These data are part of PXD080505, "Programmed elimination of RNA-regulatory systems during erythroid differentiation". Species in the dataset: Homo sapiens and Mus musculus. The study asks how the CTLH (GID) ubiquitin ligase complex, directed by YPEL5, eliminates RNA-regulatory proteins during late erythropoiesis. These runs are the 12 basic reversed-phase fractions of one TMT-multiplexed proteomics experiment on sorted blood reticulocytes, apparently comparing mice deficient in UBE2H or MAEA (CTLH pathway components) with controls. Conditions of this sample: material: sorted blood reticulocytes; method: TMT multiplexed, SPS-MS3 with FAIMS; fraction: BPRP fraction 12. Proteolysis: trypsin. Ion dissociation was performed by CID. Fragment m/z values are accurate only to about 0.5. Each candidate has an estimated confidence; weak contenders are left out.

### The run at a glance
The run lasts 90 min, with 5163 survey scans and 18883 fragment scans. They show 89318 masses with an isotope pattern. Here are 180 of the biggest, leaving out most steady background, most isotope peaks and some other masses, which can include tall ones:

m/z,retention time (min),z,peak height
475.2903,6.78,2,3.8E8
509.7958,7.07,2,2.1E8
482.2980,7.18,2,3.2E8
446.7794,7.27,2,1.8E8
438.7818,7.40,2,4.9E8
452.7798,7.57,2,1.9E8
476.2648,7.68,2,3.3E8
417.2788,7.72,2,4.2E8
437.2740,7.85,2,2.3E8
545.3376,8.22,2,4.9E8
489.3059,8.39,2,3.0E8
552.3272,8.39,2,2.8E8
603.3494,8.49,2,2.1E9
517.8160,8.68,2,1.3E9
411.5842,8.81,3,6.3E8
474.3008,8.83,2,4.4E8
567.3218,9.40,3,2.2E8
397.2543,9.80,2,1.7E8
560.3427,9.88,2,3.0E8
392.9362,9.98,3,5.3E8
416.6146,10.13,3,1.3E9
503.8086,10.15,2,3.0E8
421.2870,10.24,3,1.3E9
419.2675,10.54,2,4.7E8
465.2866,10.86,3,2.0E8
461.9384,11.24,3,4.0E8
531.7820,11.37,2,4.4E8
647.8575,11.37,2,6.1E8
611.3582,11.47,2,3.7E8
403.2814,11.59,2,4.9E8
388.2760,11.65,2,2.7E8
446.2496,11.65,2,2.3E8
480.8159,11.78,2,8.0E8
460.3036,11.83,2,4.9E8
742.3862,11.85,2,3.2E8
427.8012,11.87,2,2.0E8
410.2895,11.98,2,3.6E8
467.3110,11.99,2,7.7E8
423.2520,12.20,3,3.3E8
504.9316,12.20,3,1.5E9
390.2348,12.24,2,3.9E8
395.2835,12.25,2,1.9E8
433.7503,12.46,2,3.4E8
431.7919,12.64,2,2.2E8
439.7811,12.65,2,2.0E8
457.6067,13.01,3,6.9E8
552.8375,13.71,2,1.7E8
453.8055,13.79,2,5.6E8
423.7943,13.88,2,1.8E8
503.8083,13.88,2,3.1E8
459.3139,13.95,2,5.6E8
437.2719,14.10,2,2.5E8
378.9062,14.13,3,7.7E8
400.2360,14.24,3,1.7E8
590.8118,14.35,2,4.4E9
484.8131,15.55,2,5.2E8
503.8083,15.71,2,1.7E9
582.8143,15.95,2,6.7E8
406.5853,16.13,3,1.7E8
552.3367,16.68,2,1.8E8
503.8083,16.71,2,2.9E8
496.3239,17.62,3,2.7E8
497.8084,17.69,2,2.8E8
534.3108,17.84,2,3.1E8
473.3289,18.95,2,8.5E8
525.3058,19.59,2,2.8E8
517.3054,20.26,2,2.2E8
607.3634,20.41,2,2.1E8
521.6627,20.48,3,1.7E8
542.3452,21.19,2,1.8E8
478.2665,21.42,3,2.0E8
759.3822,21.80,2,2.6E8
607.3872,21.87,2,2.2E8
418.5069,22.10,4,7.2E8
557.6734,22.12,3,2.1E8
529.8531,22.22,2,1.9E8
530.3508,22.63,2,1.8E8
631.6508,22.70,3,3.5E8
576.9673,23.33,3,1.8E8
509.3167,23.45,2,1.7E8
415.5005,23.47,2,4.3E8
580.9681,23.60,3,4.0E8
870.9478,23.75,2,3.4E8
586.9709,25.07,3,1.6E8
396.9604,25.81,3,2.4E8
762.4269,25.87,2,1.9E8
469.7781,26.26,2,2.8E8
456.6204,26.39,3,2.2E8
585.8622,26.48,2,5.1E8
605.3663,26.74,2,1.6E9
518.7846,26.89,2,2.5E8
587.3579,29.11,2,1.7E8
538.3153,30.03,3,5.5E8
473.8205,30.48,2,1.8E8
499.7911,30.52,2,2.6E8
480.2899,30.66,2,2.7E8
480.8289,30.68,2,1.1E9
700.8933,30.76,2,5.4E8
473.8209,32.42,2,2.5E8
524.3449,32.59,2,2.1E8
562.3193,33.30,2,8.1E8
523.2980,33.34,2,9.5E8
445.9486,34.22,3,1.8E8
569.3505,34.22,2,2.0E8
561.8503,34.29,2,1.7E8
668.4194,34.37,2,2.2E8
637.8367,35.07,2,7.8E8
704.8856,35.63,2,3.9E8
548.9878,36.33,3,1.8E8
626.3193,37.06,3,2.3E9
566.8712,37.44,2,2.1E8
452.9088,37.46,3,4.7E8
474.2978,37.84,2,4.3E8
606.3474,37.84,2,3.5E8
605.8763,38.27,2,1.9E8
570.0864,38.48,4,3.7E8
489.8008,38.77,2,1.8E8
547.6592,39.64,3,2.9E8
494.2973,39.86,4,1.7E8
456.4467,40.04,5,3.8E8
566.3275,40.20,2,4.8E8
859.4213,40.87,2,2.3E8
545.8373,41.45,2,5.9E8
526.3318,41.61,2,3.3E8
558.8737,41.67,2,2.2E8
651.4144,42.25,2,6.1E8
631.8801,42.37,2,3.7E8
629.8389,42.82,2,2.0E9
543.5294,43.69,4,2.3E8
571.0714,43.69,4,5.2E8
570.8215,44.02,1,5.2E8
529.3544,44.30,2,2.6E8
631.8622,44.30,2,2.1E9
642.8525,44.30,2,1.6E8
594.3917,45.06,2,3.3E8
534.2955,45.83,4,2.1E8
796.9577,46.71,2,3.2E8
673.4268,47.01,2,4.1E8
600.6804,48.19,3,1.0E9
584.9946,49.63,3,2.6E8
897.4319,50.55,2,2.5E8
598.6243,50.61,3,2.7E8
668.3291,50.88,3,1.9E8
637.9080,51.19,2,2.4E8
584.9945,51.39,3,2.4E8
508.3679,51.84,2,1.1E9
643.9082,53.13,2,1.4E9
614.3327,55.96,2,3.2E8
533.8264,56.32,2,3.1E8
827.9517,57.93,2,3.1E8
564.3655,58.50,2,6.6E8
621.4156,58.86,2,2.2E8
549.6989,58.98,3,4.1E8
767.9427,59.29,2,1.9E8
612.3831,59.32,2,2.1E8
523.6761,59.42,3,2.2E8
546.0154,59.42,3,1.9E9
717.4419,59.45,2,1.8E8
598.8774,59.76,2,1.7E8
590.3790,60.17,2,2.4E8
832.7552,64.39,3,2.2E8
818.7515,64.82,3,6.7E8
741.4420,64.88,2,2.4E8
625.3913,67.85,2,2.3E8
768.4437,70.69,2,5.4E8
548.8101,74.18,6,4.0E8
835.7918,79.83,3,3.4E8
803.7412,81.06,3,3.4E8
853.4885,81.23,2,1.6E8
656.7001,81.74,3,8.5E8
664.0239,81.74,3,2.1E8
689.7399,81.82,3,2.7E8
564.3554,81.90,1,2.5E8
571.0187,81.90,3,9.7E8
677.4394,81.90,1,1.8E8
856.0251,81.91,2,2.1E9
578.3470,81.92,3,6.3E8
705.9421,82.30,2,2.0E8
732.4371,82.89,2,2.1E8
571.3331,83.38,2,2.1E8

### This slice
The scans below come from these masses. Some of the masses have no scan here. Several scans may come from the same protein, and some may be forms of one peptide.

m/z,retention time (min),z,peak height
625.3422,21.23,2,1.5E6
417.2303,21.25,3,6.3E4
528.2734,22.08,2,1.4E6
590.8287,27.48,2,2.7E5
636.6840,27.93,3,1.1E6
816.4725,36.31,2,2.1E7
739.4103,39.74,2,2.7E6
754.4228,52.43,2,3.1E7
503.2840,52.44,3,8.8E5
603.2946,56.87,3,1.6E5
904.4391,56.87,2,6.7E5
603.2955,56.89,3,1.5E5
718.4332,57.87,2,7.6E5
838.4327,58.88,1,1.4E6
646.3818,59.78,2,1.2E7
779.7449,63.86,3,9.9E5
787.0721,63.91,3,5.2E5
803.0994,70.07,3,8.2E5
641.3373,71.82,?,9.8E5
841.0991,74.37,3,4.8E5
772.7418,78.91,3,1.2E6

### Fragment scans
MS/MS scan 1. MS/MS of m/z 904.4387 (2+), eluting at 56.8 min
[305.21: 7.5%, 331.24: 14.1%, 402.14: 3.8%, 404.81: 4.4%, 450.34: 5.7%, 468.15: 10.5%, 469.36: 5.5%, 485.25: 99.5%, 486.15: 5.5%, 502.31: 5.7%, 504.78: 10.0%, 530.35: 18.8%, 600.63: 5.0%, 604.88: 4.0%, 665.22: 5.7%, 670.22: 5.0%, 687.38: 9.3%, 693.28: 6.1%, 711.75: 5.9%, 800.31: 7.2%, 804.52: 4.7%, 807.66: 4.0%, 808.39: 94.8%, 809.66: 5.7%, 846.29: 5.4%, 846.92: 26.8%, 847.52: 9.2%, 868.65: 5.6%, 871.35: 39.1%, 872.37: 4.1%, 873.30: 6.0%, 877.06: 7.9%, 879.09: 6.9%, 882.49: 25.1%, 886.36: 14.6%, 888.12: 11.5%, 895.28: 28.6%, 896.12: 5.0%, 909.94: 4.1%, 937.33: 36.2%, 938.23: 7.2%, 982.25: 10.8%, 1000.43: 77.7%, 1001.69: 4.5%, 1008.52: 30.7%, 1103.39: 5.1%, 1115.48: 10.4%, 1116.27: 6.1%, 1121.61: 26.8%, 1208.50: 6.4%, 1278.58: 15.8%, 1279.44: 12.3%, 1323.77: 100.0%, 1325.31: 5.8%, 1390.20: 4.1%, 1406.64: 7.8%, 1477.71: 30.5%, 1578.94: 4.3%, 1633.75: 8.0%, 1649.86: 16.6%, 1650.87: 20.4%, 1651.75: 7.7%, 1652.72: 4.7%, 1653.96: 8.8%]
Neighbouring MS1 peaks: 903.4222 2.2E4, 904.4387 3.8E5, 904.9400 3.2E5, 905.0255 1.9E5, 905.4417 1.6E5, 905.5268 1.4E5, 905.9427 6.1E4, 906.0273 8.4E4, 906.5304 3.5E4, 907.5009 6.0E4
Best hit: [TMT6plex]-TAQYDEAISDYFR
Est. probability: 99%
Other candidates: nothing close
Source protein: Bifunctional purine biosynthesis protein ATIC (Atic, Q9CWJ9)
Fragment matches: 305.21 = y2-NH3 | 331.24 = b1 | 402.14 = b2 | 468.15 = y3-NH3 | 485.25 = y3 | 486.15 = y3 isotope | 502.31 = a3 | 530.35 = b3 | 670.22 = y5-NH3 | 687.38 = y5 | 693.28 = b4 | 800.31 = y6 | 808.39 = b5 | 871.35 = y7 | 872.37 = y7 isotope | 895.28 = precursor-H2O++ | 937.33 = b6 | 938.23 = b6 isotope | 1000.43 = y8 | 1008.52 = b7 | 1115.48 = y9 | 1121.61 = b8 | 1208.50 = b9 | 1278.58 = y10 | 1279.44 = y10 isotope | 1323.77 = b10 | 1406.64 = y11 | 1477.71 = y12 | 1633.75 = b12

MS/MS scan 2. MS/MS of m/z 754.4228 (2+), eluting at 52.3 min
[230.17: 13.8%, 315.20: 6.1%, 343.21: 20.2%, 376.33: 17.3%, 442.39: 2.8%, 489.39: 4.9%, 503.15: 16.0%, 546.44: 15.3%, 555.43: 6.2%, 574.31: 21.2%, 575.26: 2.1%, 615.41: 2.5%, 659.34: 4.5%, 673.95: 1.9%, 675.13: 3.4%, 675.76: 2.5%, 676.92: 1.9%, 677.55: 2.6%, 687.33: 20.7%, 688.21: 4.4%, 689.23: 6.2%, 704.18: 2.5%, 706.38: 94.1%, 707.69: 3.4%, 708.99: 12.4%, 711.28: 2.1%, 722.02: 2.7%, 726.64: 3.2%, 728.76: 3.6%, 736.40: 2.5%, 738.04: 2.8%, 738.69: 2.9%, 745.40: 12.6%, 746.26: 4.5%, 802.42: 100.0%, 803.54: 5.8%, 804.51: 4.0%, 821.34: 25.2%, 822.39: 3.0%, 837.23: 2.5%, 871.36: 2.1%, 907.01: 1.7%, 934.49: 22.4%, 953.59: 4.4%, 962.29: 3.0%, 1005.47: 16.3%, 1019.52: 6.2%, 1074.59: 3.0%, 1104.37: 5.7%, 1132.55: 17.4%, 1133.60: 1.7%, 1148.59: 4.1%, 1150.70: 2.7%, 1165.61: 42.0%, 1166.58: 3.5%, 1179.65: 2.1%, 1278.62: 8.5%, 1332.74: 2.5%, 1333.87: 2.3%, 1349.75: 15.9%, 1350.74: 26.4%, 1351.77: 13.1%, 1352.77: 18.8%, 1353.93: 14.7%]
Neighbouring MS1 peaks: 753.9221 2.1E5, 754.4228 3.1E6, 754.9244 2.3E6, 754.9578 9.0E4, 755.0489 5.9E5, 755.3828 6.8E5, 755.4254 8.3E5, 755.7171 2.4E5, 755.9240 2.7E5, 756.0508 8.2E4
Best hit: [TMT6plex]-IC[Carbamidomethyl]ALDC[Carbamidomethyl]GLK[TMT6plex]
Est. probability: 99%
Other candidates: nothing close
Source protein: Multifunctional protein CAD (Cad, B2RQC6)
Fragment matches: 315.20 = a1 | 343.21 = b1 | 376.33 = y1 | 489.39 = y2 | 503.15 = b2 or y7++ | 546.44 = y3 | 574.31 = b3 | 575.26 = b3 isotope | 659.34 = a4 | 687.33 = b4 | 688.21 = b4 isotope | 706.38 = y4 | 745.40 = precursor-H2O++ | 802.42 = b5 | 821.34 = y5 | 822.39 = y5 isotope | 934.49 = y6 | 962.29 = b6 | 1005.47 = y7 | 1019.52 = b7 | 1132.55 = b8 | 1133.60 = b8 isotope | 1148.59 = y8-NH3 | 1165.61 = y8 | 1166.58 = y8 isotope

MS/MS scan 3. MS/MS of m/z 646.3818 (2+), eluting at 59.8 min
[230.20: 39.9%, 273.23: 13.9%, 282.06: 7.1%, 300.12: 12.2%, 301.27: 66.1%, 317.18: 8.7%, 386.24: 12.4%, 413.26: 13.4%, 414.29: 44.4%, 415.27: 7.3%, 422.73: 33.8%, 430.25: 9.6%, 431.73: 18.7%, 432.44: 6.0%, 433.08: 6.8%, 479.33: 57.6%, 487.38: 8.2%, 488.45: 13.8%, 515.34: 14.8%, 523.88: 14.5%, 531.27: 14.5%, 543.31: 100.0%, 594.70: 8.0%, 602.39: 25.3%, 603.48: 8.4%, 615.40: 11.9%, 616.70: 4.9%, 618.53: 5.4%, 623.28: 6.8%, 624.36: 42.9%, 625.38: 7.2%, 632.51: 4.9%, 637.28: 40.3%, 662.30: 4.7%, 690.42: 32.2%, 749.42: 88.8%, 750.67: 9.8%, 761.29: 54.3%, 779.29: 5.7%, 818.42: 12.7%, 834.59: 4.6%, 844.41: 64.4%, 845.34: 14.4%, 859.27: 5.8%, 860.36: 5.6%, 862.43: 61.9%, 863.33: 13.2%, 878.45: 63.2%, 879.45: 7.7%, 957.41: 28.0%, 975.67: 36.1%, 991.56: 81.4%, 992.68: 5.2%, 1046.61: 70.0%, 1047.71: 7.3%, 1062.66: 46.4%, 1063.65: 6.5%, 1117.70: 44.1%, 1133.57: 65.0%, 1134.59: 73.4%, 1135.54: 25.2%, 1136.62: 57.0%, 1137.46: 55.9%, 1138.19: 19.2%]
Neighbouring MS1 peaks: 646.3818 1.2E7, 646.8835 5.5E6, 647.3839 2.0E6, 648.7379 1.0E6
Best hit: [TMT6plex]-ALEFATLAAR
Est. probability: 99%
Other candidates: nothing close
Source protein: SH3 domain and tetratricopeptide repeat-containing protein 2 (Sh3tc2, Q80VA5)
Fragment matches: 273.23 = a1 | 300.12 = y3-NH3 | 301.27 = b1 | 317.18 = y3 | 386.24 = a2 | 413.26 = y4-NH3 | 414.29 = b2 | 415.27 = b2 isotope | 430.25 = y4 | 487.38 = y9-H2O++ | 515.34 = a3 | 531.27 = y5 | 543.31 = b3 | 602.39 = y6 | 603.48 = y6 isotope | 637.28 = precursor-H2O++ | 662.30 = a4 | 690.42 = b4 | 749.42 = y7 | 834.59 = a6 | 862.43 = b6 | 863.33 = b6 isotope | 878.45 = y8 | 879.45 = y8 isotope | 975.67 = b7 | 991.56 = y9 | 992.68 = y9 isotope | 1046.61 = b8 | 1047.71 = b8 isotope | 1117.70 = b9

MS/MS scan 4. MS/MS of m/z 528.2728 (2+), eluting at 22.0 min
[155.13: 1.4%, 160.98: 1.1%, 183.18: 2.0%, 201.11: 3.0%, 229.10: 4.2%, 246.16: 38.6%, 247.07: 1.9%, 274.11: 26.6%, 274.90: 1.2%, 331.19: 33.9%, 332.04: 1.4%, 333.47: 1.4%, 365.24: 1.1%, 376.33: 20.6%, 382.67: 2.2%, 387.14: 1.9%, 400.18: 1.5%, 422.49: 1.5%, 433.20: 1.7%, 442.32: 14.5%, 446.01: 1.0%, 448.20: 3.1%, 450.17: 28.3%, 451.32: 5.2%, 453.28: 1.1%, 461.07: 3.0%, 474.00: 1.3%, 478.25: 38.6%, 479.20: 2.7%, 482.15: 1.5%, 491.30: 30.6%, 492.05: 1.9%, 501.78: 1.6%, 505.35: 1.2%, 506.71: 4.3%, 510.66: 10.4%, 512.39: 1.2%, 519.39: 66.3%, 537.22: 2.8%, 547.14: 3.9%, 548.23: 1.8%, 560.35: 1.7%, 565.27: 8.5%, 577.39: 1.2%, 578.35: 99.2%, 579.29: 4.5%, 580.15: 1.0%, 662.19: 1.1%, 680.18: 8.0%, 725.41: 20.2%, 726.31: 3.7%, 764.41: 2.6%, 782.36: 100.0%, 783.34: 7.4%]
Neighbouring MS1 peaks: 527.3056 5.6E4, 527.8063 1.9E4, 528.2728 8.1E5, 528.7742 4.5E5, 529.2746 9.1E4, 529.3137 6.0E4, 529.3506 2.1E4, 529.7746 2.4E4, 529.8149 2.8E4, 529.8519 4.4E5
Best hit: C[Carbamidomethyl]LGFSDK[TMT6plex]
Est. probability: 99%
Other candidates: nothing close
Source protein: Multifunctional protein CAD (Cad, B2RQC6)
Fragment matches: 246.16 = a2 | 274.11 = b2 | 331.19 = b3 | 376.33 = y1 | 448.20 = y6++ | 450.17 = a4 | 478.25 = b4 | 479.20 = b4 isotope | 491.30 = y2 | 519.39 = precursor-H2O++ | 537.22 = a5 | 547.14 = b5-H2O | 548.23 = b5-H2O isotope | 565.27 = b5 | 578.35 = y3 | 579.29 = y3 isotope | 680.18 = b6 | 725.41 = y4 | 726.31 = y4 isotope | 764.41 = y5-H2O | 782.36 = y5 | 783.34 = y5 isotope

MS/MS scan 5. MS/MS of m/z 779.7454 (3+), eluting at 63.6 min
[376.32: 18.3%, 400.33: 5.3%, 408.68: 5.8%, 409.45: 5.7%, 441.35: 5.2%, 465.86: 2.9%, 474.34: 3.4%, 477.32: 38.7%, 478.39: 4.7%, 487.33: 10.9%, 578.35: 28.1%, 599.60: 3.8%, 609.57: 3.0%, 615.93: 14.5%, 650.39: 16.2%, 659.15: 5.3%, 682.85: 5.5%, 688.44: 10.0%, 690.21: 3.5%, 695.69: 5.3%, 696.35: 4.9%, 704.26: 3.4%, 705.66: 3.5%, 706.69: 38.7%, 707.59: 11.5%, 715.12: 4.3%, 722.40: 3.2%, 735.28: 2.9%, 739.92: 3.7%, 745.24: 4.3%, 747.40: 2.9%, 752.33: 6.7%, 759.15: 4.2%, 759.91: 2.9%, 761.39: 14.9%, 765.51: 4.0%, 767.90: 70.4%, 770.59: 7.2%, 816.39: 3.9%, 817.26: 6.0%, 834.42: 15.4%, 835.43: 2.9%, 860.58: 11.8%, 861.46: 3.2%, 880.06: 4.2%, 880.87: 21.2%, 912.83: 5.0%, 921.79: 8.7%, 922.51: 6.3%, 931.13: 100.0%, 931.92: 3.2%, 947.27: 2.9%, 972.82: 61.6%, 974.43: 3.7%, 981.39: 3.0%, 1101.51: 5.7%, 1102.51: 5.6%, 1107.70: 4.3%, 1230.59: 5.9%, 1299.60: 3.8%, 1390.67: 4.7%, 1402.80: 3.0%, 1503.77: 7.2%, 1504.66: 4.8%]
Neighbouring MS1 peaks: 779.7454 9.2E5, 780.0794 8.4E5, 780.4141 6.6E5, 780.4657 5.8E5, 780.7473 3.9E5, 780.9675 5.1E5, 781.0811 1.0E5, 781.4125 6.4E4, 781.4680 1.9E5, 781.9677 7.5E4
Best hit: [TMT6plex]-DC[Carbamidomethyl]ELLLQEC[Carbamidomethyl]IQQTTK[TMT6plex]
Est. probability: 99%
Other candidates: nothing close
Source protein: SEC14-like protein 2 (Sec14l2, Q99J08)
Fragment matches: 376.32 = y1 | 474.34 = y6++ | 477.32 = y2 | 478.39 = y2 isotope | 487.33 = b6++ or b2-H2O | 578.35 = y3 | 615.93 = b8++ | 682.85 = y9++ | 688.44 = y4-H2O | 747.40 = b4 | 752.33 = b10++ | 834.42 = y5 | 835.43 = y5 isotope | 860.58 = b5 | 861.46 = b5 isotope | 880.87 = b12++ | 921.79 = b13-H2O++ | 931.13 = b13++ | 972.82 = b14-H2O++ | 1101.51 = b7 | 1107.70 = y7 | 1230.59 = b8 | 1390.67 = b9 | 1503.77 = b10 | 1504.66 = b10 isotope

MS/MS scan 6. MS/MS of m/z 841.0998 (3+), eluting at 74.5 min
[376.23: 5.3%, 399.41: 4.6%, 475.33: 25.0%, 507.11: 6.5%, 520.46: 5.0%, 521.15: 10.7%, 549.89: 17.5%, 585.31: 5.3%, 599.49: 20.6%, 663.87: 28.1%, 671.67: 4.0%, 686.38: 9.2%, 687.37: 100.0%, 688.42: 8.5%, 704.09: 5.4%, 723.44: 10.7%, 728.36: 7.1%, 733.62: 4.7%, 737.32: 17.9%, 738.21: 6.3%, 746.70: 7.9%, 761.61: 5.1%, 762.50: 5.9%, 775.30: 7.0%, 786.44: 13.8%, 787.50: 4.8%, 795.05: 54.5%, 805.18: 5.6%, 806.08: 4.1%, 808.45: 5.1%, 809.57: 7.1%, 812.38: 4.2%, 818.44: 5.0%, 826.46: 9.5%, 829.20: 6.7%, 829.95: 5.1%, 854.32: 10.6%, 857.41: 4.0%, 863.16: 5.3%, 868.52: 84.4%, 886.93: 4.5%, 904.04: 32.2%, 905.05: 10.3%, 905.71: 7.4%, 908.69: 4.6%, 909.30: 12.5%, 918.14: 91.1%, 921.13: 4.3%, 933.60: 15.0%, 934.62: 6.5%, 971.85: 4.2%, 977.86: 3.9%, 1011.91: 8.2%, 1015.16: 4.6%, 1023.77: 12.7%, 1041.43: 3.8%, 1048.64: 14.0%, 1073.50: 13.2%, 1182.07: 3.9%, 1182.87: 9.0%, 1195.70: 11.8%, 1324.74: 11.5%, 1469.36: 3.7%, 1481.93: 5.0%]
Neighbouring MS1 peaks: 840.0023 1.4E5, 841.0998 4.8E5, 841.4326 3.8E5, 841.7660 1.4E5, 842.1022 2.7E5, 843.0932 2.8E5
Best hit: [TMT6plex]-C[Carbamidomethyl]ANETVHGVEFDFVPDVK[TMT6plex]
Est. probability: 99%
Other candidates: nothing close
Source protein: Phosphoserine aminotransferase (Psat1, Q99K85)
Fragment matches: 376.23 = y1 | 475.33 = y2 | 521.15 = b7++ | 549.89 = b8++ | 599.49 = b9++ | 663.87 = b10++ | 686.38 = b4-H2O | 687.37 = y4 | 688.42 = y4 isotope | 728.36 = b11-H2O++ | 737.32 = b11++ | 786.44 = y5 | 787.50 = y5 isotope | 795.05 = b12++ | 809.57 = y12++ | 868.52 = b13++ | 918.14 = b14++ | 933.60 = y6 | 934.62 = y6 isotope | 1023.77 = b16++ | 1041.43 = b7 | 1048.64 = y7 | 1073.50 = b17++ | 1195.70 = y8 | 1324.74 = y9

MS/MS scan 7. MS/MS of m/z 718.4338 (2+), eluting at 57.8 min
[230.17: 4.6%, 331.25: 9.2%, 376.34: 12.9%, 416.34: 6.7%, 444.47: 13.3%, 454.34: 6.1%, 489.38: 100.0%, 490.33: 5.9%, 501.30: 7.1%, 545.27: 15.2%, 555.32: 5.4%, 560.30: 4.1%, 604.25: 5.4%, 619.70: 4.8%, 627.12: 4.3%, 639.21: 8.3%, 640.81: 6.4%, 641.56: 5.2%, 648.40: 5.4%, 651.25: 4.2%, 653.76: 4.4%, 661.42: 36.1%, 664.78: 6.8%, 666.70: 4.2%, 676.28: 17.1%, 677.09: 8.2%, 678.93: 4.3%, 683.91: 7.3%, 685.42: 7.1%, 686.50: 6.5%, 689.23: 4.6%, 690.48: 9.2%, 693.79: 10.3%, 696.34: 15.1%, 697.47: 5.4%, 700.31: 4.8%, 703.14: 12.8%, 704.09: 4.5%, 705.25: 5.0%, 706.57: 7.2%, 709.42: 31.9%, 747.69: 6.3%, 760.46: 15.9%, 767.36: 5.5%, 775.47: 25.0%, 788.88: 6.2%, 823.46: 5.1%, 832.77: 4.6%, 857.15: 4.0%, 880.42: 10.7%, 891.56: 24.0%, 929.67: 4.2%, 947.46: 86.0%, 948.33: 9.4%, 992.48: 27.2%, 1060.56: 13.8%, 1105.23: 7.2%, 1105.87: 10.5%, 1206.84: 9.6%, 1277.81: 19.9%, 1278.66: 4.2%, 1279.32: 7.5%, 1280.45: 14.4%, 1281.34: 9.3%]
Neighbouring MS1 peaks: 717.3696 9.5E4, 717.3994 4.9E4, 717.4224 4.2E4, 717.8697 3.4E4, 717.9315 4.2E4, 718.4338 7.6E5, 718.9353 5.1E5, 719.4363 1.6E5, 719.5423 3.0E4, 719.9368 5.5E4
Best hit: [TMT6plex]-TITMVGDLK[TMT6plex]
Est. probability: 99%
Other candidates: nothing close
Source protein: Multifunctional protein CAD (Cad, B2RQC6)
Fragment matches: 331.25 = b1 | 376.34 = y1 | 416.34 = a2 | 444.47 = b2 | 489.38 = y2 | 490.33 = y2 isotope | 545.27 = b3 | 604.25 = y3 | 648.40 = a4 | 661.42 = y4 | 676.28 = b4 | 677.09 = b4 isotope | 709.42 = precursor-H2O++ | 760.46 = y5 | 775.47 = b5 | 891.56 = y6 | 947.46 = b7 | 948.33 = b7 isotope | 992.48 = y7 | 1060.56 = b8

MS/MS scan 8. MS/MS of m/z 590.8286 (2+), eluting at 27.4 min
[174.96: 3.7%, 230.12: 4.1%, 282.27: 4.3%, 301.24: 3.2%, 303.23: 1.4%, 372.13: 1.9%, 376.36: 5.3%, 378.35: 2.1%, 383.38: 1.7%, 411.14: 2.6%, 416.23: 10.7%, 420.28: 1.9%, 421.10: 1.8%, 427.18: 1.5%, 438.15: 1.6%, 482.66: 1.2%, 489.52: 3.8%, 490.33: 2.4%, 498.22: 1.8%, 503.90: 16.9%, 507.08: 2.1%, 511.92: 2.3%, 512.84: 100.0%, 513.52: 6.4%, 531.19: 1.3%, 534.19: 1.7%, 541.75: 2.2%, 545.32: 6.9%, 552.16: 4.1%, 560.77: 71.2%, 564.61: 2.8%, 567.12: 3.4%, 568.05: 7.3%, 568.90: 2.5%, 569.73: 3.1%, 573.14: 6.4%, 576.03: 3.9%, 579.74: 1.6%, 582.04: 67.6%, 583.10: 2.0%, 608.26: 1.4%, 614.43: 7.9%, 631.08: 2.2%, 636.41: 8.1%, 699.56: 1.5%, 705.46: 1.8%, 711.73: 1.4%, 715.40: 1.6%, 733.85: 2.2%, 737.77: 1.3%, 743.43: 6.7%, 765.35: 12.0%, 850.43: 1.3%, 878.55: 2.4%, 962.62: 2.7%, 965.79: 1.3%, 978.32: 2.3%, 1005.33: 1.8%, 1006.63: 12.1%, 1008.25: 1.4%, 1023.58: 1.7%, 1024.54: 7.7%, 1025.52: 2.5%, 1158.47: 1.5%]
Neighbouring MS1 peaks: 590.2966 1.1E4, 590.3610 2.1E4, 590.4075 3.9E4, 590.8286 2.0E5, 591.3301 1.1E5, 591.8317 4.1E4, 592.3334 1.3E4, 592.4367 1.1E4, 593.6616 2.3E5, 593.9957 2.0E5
Best hit: [TMT6plex]-AALEELQR and a sodium ion in place of a proton (+21.982 Da), position not fixed by the fragments
Est. probability: 90%
Other candidates: nothing close
Source protein: Gamma-tubulin complex component 3 (Tubgcp3, P58854) (or a close relative)
Fragment matches: 301.24 = b1 | 303.23 = y2 | 416.23 = y3 | 545.32 = y4 | 582.04 = precursor-H2O++ | 636.41 = b4 | 765.35 = b5 | 878.55 = b6 | 1006.63 = b7

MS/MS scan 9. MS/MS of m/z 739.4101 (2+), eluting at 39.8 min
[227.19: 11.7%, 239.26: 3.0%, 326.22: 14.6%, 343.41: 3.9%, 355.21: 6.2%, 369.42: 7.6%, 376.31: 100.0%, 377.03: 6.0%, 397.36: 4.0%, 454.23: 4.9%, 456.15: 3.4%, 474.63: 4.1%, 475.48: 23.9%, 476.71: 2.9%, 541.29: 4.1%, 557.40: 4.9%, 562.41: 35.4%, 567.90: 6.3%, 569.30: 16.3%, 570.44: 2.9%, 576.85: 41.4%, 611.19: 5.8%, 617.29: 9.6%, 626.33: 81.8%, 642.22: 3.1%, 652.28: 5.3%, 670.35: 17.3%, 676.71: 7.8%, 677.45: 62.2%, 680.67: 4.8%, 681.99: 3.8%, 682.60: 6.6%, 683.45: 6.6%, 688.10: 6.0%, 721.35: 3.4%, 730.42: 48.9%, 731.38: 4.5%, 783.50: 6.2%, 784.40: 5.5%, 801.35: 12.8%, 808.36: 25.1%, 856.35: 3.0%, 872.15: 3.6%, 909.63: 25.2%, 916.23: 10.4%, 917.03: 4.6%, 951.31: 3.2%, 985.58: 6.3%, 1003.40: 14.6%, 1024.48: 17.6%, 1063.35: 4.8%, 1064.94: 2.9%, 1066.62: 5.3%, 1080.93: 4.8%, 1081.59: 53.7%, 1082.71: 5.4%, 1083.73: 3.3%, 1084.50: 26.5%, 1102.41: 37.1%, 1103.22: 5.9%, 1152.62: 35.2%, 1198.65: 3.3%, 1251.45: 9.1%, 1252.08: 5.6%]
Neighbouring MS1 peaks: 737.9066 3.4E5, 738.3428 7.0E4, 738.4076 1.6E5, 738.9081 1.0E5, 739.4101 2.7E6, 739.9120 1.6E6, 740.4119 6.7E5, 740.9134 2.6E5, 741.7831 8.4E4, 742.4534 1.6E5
Best hit: ILVAGDTMDSVK[TMT6plex]
Est. probability: 99%
Other candidates: nothing close
Source protein: AP-2 complex subunit alpha-2 (Ap2a2, P17427)
Fragment matches: 227.19 = b2 | 326.22 = b3 | 376.31 = y1 | 397.36 = b4 | 454.23 = b5 | 475.48 = y2 | 562.41 = y3 | 569.30 = b6 | 570.44 = b6 isotope | 576.85 = y9++ | 617.29 = y10-H2O++ | 626.33 = y10++ | 652.28 = b7-H2O | 670.35 = b7 | 677.45 = y4 | 730.42 = precursor-H2O++ | 783.50 = b8-H2O | 801.35 = b8 | 808.36 = y5 | 909.63 = y6 | 916.23 = b9 | 917.03 = b9 isotope | 985.58 = b10-H2O | 1003.40 = b10 | 1024.48 = y7 | 1081.59 = y8 | 1082.71 = y8 isotope | 1084.50 = b11-H2O | 1102.41 = b11 | 1103.22 = b11 isotope | 1152.62 = y9 | 1251.45 = y10

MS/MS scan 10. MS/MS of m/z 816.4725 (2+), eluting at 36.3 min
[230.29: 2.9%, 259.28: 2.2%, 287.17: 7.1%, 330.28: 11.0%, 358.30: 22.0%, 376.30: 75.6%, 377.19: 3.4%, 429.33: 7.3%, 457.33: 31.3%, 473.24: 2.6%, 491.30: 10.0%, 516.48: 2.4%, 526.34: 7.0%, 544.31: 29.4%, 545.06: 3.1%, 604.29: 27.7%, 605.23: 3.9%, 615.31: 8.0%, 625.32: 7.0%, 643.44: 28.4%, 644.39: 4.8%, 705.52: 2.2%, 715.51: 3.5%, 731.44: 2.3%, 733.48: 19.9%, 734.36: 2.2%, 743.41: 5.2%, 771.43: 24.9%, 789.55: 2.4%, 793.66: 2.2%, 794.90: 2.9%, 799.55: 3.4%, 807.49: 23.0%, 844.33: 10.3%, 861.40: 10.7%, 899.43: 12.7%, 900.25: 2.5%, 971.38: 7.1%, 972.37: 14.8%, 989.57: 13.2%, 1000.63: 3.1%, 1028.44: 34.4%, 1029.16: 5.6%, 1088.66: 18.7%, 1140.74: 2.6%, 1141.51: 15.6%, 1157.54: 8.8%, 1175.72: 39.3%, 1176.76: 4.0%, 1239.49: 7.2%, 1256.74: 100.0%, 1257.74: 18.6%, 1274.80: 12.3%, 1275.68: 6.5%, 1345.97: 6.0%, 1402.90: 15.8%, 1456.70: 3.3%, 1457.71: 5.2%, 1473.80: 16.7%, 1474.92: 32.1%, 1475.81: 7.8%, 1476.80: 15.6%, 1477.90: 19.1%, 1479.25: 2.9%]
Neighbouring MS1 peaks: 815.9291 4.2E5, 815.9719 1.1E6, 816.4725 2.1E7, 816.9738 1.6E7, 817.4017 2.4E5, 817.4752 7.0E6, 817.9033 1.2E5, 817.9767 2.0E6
Best hit: [TMT6plex]-GAVSVQQELDK[TMT6plex]
Est. probability: 99%
Other candidates: nothing close
Source protein: a variant or close relative of Methionine aminopeptidase 2 (Metap2, O08663)
Fragment matches: 259.28 = a1 | 287.17 = b1 | 330.28 = a2 | 358.30 = b2 | 376.30 = y1 | 377.19 = y1 isotope | 429.33 = a3 | 457.33 = b3 | 473.24 = y2-H2O | 491.30 = y2 | 516.48 = a4 | 526.34 = b4-H2O | 544.31 = b4 | 604.29 = y3 | 605.23 = y3 isotope | 625.32 = b5-H2O | 643.44 = b5 | 644.39 = b5 isotope | 715.51 = y4-H2O | 733.48 = y4 | 734.36 = y4 isotope | 743.41 = a6 | 771.43 = b6 | 807.49 = precursor-H2O++ | 861.40 = y5 | 899.43 = b7 | 900.25 = b7 isotope | 989.57 = y6 | 1000.63 = a8 | 1028.44 = b8 | 1088.66 = y7 | 1175.72 = y8 | 1176.76 = y8 isotope | 1256.74 = b10 | 1274.80 = y9 | 1275.68 = y9 isotope

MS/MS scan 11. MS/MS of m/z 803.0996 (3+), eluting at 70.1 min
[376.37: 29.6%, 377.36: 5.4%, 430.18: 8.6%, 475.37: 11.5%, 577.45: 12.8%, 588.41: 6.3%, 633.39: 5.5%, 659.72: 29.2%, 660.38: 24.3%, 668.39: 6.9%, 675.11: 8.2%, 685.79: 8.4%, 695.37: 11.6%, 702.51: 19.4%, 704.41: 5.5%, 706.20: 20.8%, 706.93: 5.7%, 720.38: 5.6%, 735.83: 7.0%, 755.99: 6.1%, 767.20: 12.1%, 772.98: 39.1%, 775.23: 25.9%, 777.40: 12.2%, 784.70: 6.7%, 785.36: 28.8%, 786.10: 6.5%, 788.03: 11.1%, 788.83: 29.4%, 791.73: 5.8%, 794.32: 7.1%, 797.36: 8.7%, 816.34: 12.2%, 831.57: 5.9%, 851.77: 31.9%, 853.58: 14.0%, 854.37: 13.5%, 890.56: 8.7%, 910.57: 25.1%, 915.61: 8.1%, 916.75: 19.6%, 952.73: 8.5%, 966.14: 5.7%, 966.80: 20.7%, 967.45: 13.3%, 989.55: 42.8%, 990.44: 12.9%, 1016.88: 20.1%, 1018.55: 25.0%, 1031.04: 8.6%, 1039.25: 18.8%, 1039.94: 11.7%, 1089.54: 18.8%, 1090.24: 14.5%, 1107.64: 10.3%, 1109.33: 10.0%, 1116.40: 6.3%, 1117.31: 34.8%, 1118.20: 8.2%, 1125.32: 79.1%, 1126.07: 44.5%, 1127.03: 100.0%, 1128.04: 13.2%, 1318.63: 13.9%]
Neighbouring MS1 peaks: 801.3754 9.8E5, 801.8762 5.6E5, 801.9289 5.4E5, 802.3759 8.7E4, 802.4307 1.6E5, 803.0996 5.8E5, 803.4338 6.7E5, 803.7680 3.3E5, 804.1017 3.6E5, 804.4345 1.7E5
Best hit: no peptide assigned

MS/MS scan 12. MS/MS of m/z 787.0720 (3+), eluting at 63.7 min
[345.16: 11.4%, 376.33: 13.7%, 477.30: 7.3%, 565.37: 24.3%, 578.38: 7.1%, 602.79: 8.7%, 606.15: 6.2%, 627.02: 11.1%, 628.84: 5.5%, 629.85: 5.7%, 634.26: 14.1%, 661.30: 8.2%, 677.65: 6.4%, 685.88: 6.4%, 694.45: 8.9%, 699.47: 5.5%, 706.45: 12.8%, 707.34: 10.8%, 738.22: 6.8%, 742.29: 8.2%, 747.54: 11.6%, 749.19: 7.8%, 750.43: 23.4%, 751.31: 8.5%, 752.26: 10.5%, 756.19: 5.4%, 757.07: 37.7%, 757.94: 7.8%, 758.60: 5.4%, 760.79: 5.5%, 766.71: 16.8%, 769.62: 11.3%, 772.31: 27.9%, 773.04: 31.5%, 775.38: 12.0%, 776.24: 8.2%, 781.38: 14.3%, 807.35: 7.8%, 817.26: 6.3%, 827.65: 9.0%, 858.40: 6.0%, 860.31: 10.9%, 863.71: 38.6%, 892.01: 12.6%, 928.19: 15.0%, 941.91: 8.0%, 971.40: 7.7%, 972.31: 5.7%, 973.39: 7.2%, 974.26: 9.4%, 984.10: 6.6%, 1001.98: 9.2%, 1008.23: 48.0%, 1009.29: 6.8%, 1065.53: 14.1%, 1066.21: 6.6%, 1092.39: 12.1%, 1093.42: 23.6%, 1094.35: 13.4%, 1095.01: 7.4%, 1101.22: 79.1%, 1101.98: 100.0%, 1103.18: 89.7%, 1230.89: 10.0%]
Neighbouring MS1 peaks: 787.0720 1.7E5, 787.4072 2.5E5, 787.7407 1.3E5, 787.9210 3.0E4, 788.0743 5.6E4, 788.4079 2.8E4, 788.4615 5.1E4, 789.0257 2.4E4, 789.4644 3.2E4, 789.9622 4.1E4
Best hit: no peptide assigned

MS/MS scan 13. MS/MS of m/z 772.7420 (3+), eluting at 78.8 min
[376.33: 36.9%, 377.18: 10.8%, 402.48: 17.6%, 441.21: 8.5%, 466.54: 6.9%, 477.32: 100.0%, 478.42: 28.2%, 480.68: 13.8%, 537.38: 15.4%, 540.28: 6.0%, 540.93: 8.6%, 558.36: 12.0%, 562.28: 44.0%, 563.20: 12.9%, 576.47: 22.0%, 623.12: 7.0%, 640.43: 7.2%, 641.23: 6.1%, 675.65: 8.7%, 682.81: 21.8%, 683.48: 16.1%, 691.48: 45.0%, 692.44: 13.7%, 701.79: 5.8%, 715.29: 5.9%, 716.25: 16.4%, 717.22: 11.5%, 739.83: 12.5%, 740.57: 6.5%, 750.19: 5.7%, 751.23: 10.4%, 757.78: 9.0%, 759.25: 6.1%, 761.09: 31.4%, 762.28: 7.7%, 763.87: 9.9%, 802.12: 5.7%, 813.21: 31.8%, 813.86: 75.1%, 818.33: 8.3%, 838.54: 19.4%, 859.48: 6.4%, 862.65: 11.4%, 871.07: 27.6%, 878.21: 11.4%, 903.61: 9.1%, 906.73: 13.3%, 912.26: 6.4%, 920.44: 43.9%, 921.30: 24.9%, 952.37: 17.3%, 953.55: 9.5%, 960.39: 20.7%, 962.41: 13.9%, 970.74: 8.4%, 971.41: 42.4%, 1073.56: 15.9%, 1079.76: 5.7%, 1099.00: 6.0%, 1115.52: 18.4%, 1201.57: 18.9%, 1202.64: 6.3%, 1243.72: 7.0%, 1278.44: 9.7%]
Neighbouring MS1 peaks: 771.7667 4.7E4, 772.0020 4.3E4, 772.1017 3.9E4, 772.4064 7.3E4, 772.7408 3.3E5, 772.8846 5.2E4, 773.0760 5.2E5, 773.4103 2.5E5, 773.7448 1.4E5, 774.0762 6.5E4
Best hit: [TMT6plex]-TAC[Carbamidomethyl]PGPFLQYNFDVTK[TMT6plex]
Est. probability: 99%
Other candidates: nothing close
Source protein: Acetyl-coenzyme A synthetase, cytoplasmic (Acss2, Q9QXG4)
Fragment matches: 376.33 = y1 | 377.18 = y1 isotope | 477.32 = y2 | 478.42 = y2 isotope | 537.38 = b8++ | 558.36 = y3-H2O or y7++ | 562.28 = b3 | 563.20 = b3 isotope | 576.47 = y3 | 682.81 = b10++ | 691.48 = y4 | 692.44 = y4 isotope | 716.25 = b5 | 739.83 = b11++ | 813.86 = b12++ | 838.54 = y5 | 871.07 = b13++ | 878.21 = y13++ | 920.44 = b14++ | 952.37 = y6 | 953.55 = y6 isotope | 960.39 = b7 | 971.41 = b15++ | 1073.56 = b8 | 1115.52 = y7 | 1201.57 = b9 | 1202.64 = b9 isotope | 1243.72 = y8

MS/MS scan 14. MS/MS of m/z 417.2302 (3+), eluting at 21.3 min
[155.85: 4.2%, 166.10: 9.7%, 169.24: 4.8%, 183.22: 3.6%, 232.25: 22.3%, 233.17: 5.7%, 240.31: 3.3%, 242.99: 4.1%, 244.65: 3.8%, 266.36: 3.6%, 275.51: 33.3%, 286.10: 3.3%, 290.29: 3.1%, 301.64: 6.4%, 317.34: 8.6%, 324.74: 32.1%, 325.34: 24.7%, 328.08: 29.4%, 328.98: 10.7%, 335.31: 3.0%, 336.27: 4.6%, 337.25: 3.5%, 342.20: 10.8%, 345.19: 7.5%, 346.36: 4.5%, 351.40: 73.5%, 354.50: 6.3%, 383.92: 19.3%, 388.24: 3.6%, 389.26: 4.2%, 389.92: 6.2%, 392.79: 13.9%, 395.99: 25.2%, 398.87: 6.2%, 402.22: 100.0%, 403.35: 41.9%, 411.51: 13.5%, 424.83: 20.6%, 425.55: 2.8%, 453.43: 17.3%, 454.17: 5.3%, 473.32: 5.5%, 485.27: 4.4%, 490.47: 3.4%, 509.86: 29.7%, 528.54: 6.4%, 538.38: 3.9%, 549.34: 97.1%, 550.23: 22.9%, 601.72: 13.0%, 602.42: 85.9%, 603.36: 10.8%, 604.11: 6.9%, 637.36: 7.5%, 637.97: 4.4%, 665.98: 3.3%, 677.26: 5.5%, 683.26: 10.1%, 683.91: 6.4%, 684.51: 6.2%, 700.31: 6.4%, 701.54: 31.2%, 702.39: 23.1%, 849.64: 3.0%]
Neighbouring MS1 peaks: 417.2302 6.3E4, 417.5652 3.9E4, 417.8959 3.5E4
Best hit: [TMT6plex]-SVGEVM[Oxidation]GIGR
Est. probability: 99%
Other candidates: nothing close
Source protein: Multifunctional protein CAD (Cad, B2RQC6)
Fragment matches: 232.25 = y2 | 275.51 = y5++ | 317.34 = b1 | 324.74 = y6++ | 342.20 = b5-H2O++ | 351.40 = b5++ | 389.26 = y7++ | 402.22 = y4 | 411.51 = precursor-H2O+++ | 424.83 = b6++ | 453.43 = b7++ | 473.32 = b3 | 509.86 = b8++ | 538.38 = b9++ | 549.34 = y5 | 550.23 = y5 isotope | 602.42 = b4 | 603.36 = b4 isotope | 701.54 = b5

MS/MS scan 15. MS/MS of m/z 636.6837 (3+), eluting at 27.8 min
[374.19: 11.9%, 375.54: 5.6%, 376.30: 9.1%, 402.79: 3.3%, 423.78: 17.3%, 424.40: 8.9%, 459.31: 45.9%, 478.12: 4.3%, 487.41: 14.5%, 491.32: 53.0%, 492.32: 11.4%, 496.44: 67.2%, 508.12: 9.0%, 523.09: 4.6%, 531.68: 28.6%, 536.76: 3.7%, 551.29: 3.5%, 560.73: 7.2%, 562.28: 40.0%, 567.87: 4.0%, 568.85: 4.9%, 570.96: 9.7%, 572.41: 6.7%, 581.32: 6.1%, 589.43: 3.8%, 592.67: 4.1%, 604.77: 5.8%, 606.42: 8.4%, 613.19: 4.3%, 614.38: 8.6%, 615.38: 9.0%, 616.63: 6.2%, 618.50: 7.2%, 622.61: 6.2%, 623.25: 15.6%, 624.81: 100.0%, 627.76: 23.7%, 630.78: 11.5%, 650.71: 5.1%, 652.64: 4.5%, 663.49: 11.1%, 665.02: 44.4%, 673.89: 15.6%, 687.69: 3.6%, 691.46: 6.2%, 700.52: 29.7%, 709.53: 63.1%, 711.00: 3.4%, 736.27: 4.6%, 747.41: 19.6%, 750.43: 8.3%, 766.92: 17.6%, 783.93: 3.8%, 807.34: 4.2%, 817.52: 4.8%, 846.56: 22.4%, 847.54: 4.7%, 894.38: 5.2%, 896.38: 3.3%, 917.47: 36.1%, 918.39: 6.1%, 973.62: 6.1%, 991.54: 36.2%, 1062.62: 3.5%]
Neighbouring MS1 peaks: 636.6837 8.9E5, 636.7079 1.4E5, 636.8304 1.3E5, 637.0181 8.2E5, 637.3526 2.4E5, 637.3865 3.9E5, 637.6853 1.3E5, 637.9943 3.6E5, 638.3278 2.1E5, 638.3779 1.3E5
Best hit: RSGVAYIVAPSGSTADK[TMT6plex]
Est. probability: 99%
Other candidates: nothing close
Source protein: Bifunctional purine biosynthesis protein ATIC (Atic, Q9CWJ9)
Fragment matches: 374.19 = b7++ | 376.30 = y1 | 423.78 = b8++ | 459.31 = b9++ | 487.41 = y8-H2O++ | 491.32 = y2 | 492.32 = y2 isotope | 496.44 = y8++ | 508.12 = b10++ | 531.68 = y9++ | 551.29 = b11++ | 562.28 = y3 | 570.96 = b12-H2O++ | 581.32 = y10++ | 614.38 = b13-H2O++ | 623.25 = b13++ | 630.78 = precursor-H2O+++ | 663.49 = y4 | 665.02 = b14-H2O++ | 673.89 = b14++ | 700.52 = b15-H2O++ | 709.53 = b15++ | 747.41 = b7 | 750.43 = y5 | 766.92 = b16++ | 846.56 = b8 | 847.54 = b8 isotope | 917.47 = b9 | 918.39 = b9 isotope | 991.54 = y8 | 1062.62 = y9

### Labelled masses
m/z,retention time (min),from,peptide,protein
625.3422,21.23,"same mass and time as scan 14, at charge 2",[TMT6plex]-SVGEVM[Oxidation]GIGR,Cad
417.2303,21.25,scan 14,[TMT6plex]-SVGEVM[Oxidation]GIGR,Cad
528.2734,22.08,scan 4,C[Carbamidomethyl]LGFSDK[TMT6plex],Cad
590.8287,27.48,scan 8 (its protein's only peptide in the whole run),[TMT6plex]-AALEELQR with a sodium ion in place of a proton (+21.982 Da); the site is not settled,Tubgcp3 (or a close relative) (rests on one peptide)
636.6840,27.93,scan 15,RSGVAYIVAPSGSTADK[TMT6plex],Atic
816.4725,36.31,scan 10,[TMT6plex]-GAVSVQQELDK[TMT6plex],a variant or close relative of Metap2
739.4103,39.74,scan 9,ILVAGDTMDSVK[TMT6plex],Ap2a2
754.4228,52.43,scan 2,[TMT6plex]-IC[Carbamidomethyl]ALDC[Carbamidomethyl]GLK[TMT6plex],Cad
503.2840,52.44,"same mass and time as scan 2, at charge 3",[TMT6plex]-IC[Carbamidomethyl]ALDC[Carbamidomethyl]GLK[TMT6plex],Cad
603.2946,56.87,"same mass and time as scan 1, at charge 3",[TMT6plex]-TAQYDEAISDYFR,Atic
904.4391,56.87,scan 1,[TMT6plex]-TAQYDEAISDYFR,Atic
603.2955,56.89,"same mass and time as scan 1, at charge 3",[TMT6plex]-TAQYDEAISDYFR,Atic
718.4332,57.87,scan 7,[TMT6plex]-TITMVGDLK[TMT6plex],Cad
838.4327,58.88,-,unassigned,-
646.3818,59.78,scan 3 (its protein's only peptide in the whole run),[TMT6plex]-ALEFATLAAR,Sh3tc2 (rests on one peptide)
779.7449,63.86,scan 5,[TMT6plex]-DC[Carbamidomethyl]ELLLQEC[Carbamidomethyl]IQQTTK[TMT6plex],Sec14l2
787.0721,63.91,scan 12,unassigned,-
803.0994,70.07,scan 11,unassigned,-
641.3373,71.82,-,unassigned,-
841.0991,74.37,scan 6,[TMT6plex]-C[Carbamidomethyl]ANETVHGVEFDFVPDVK[TMT6plex],Psat1
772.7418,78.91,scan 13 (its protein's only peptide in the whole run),[TMT6plex]-TAC[Carbamidomethyl]PGPFLQYNFDVTK[TMT6plex],Acss2 (rests on one peptide)

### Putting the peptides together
- Scans 1 and 15: 2 peptides of Bifunctional purine biosynthesis protein ATIC (Atic, Q9CWJ9). These scans cover residues 182-194 and 553-569 of its 592 residues.
- Scans 2, 4, 7 and 14: 4 peptides of Multifunctional protein CAD (Cad, B2RQC6). These scans cover residues 178-186, 761-770, 868-874 and 2074-2082 of its 2225 residues.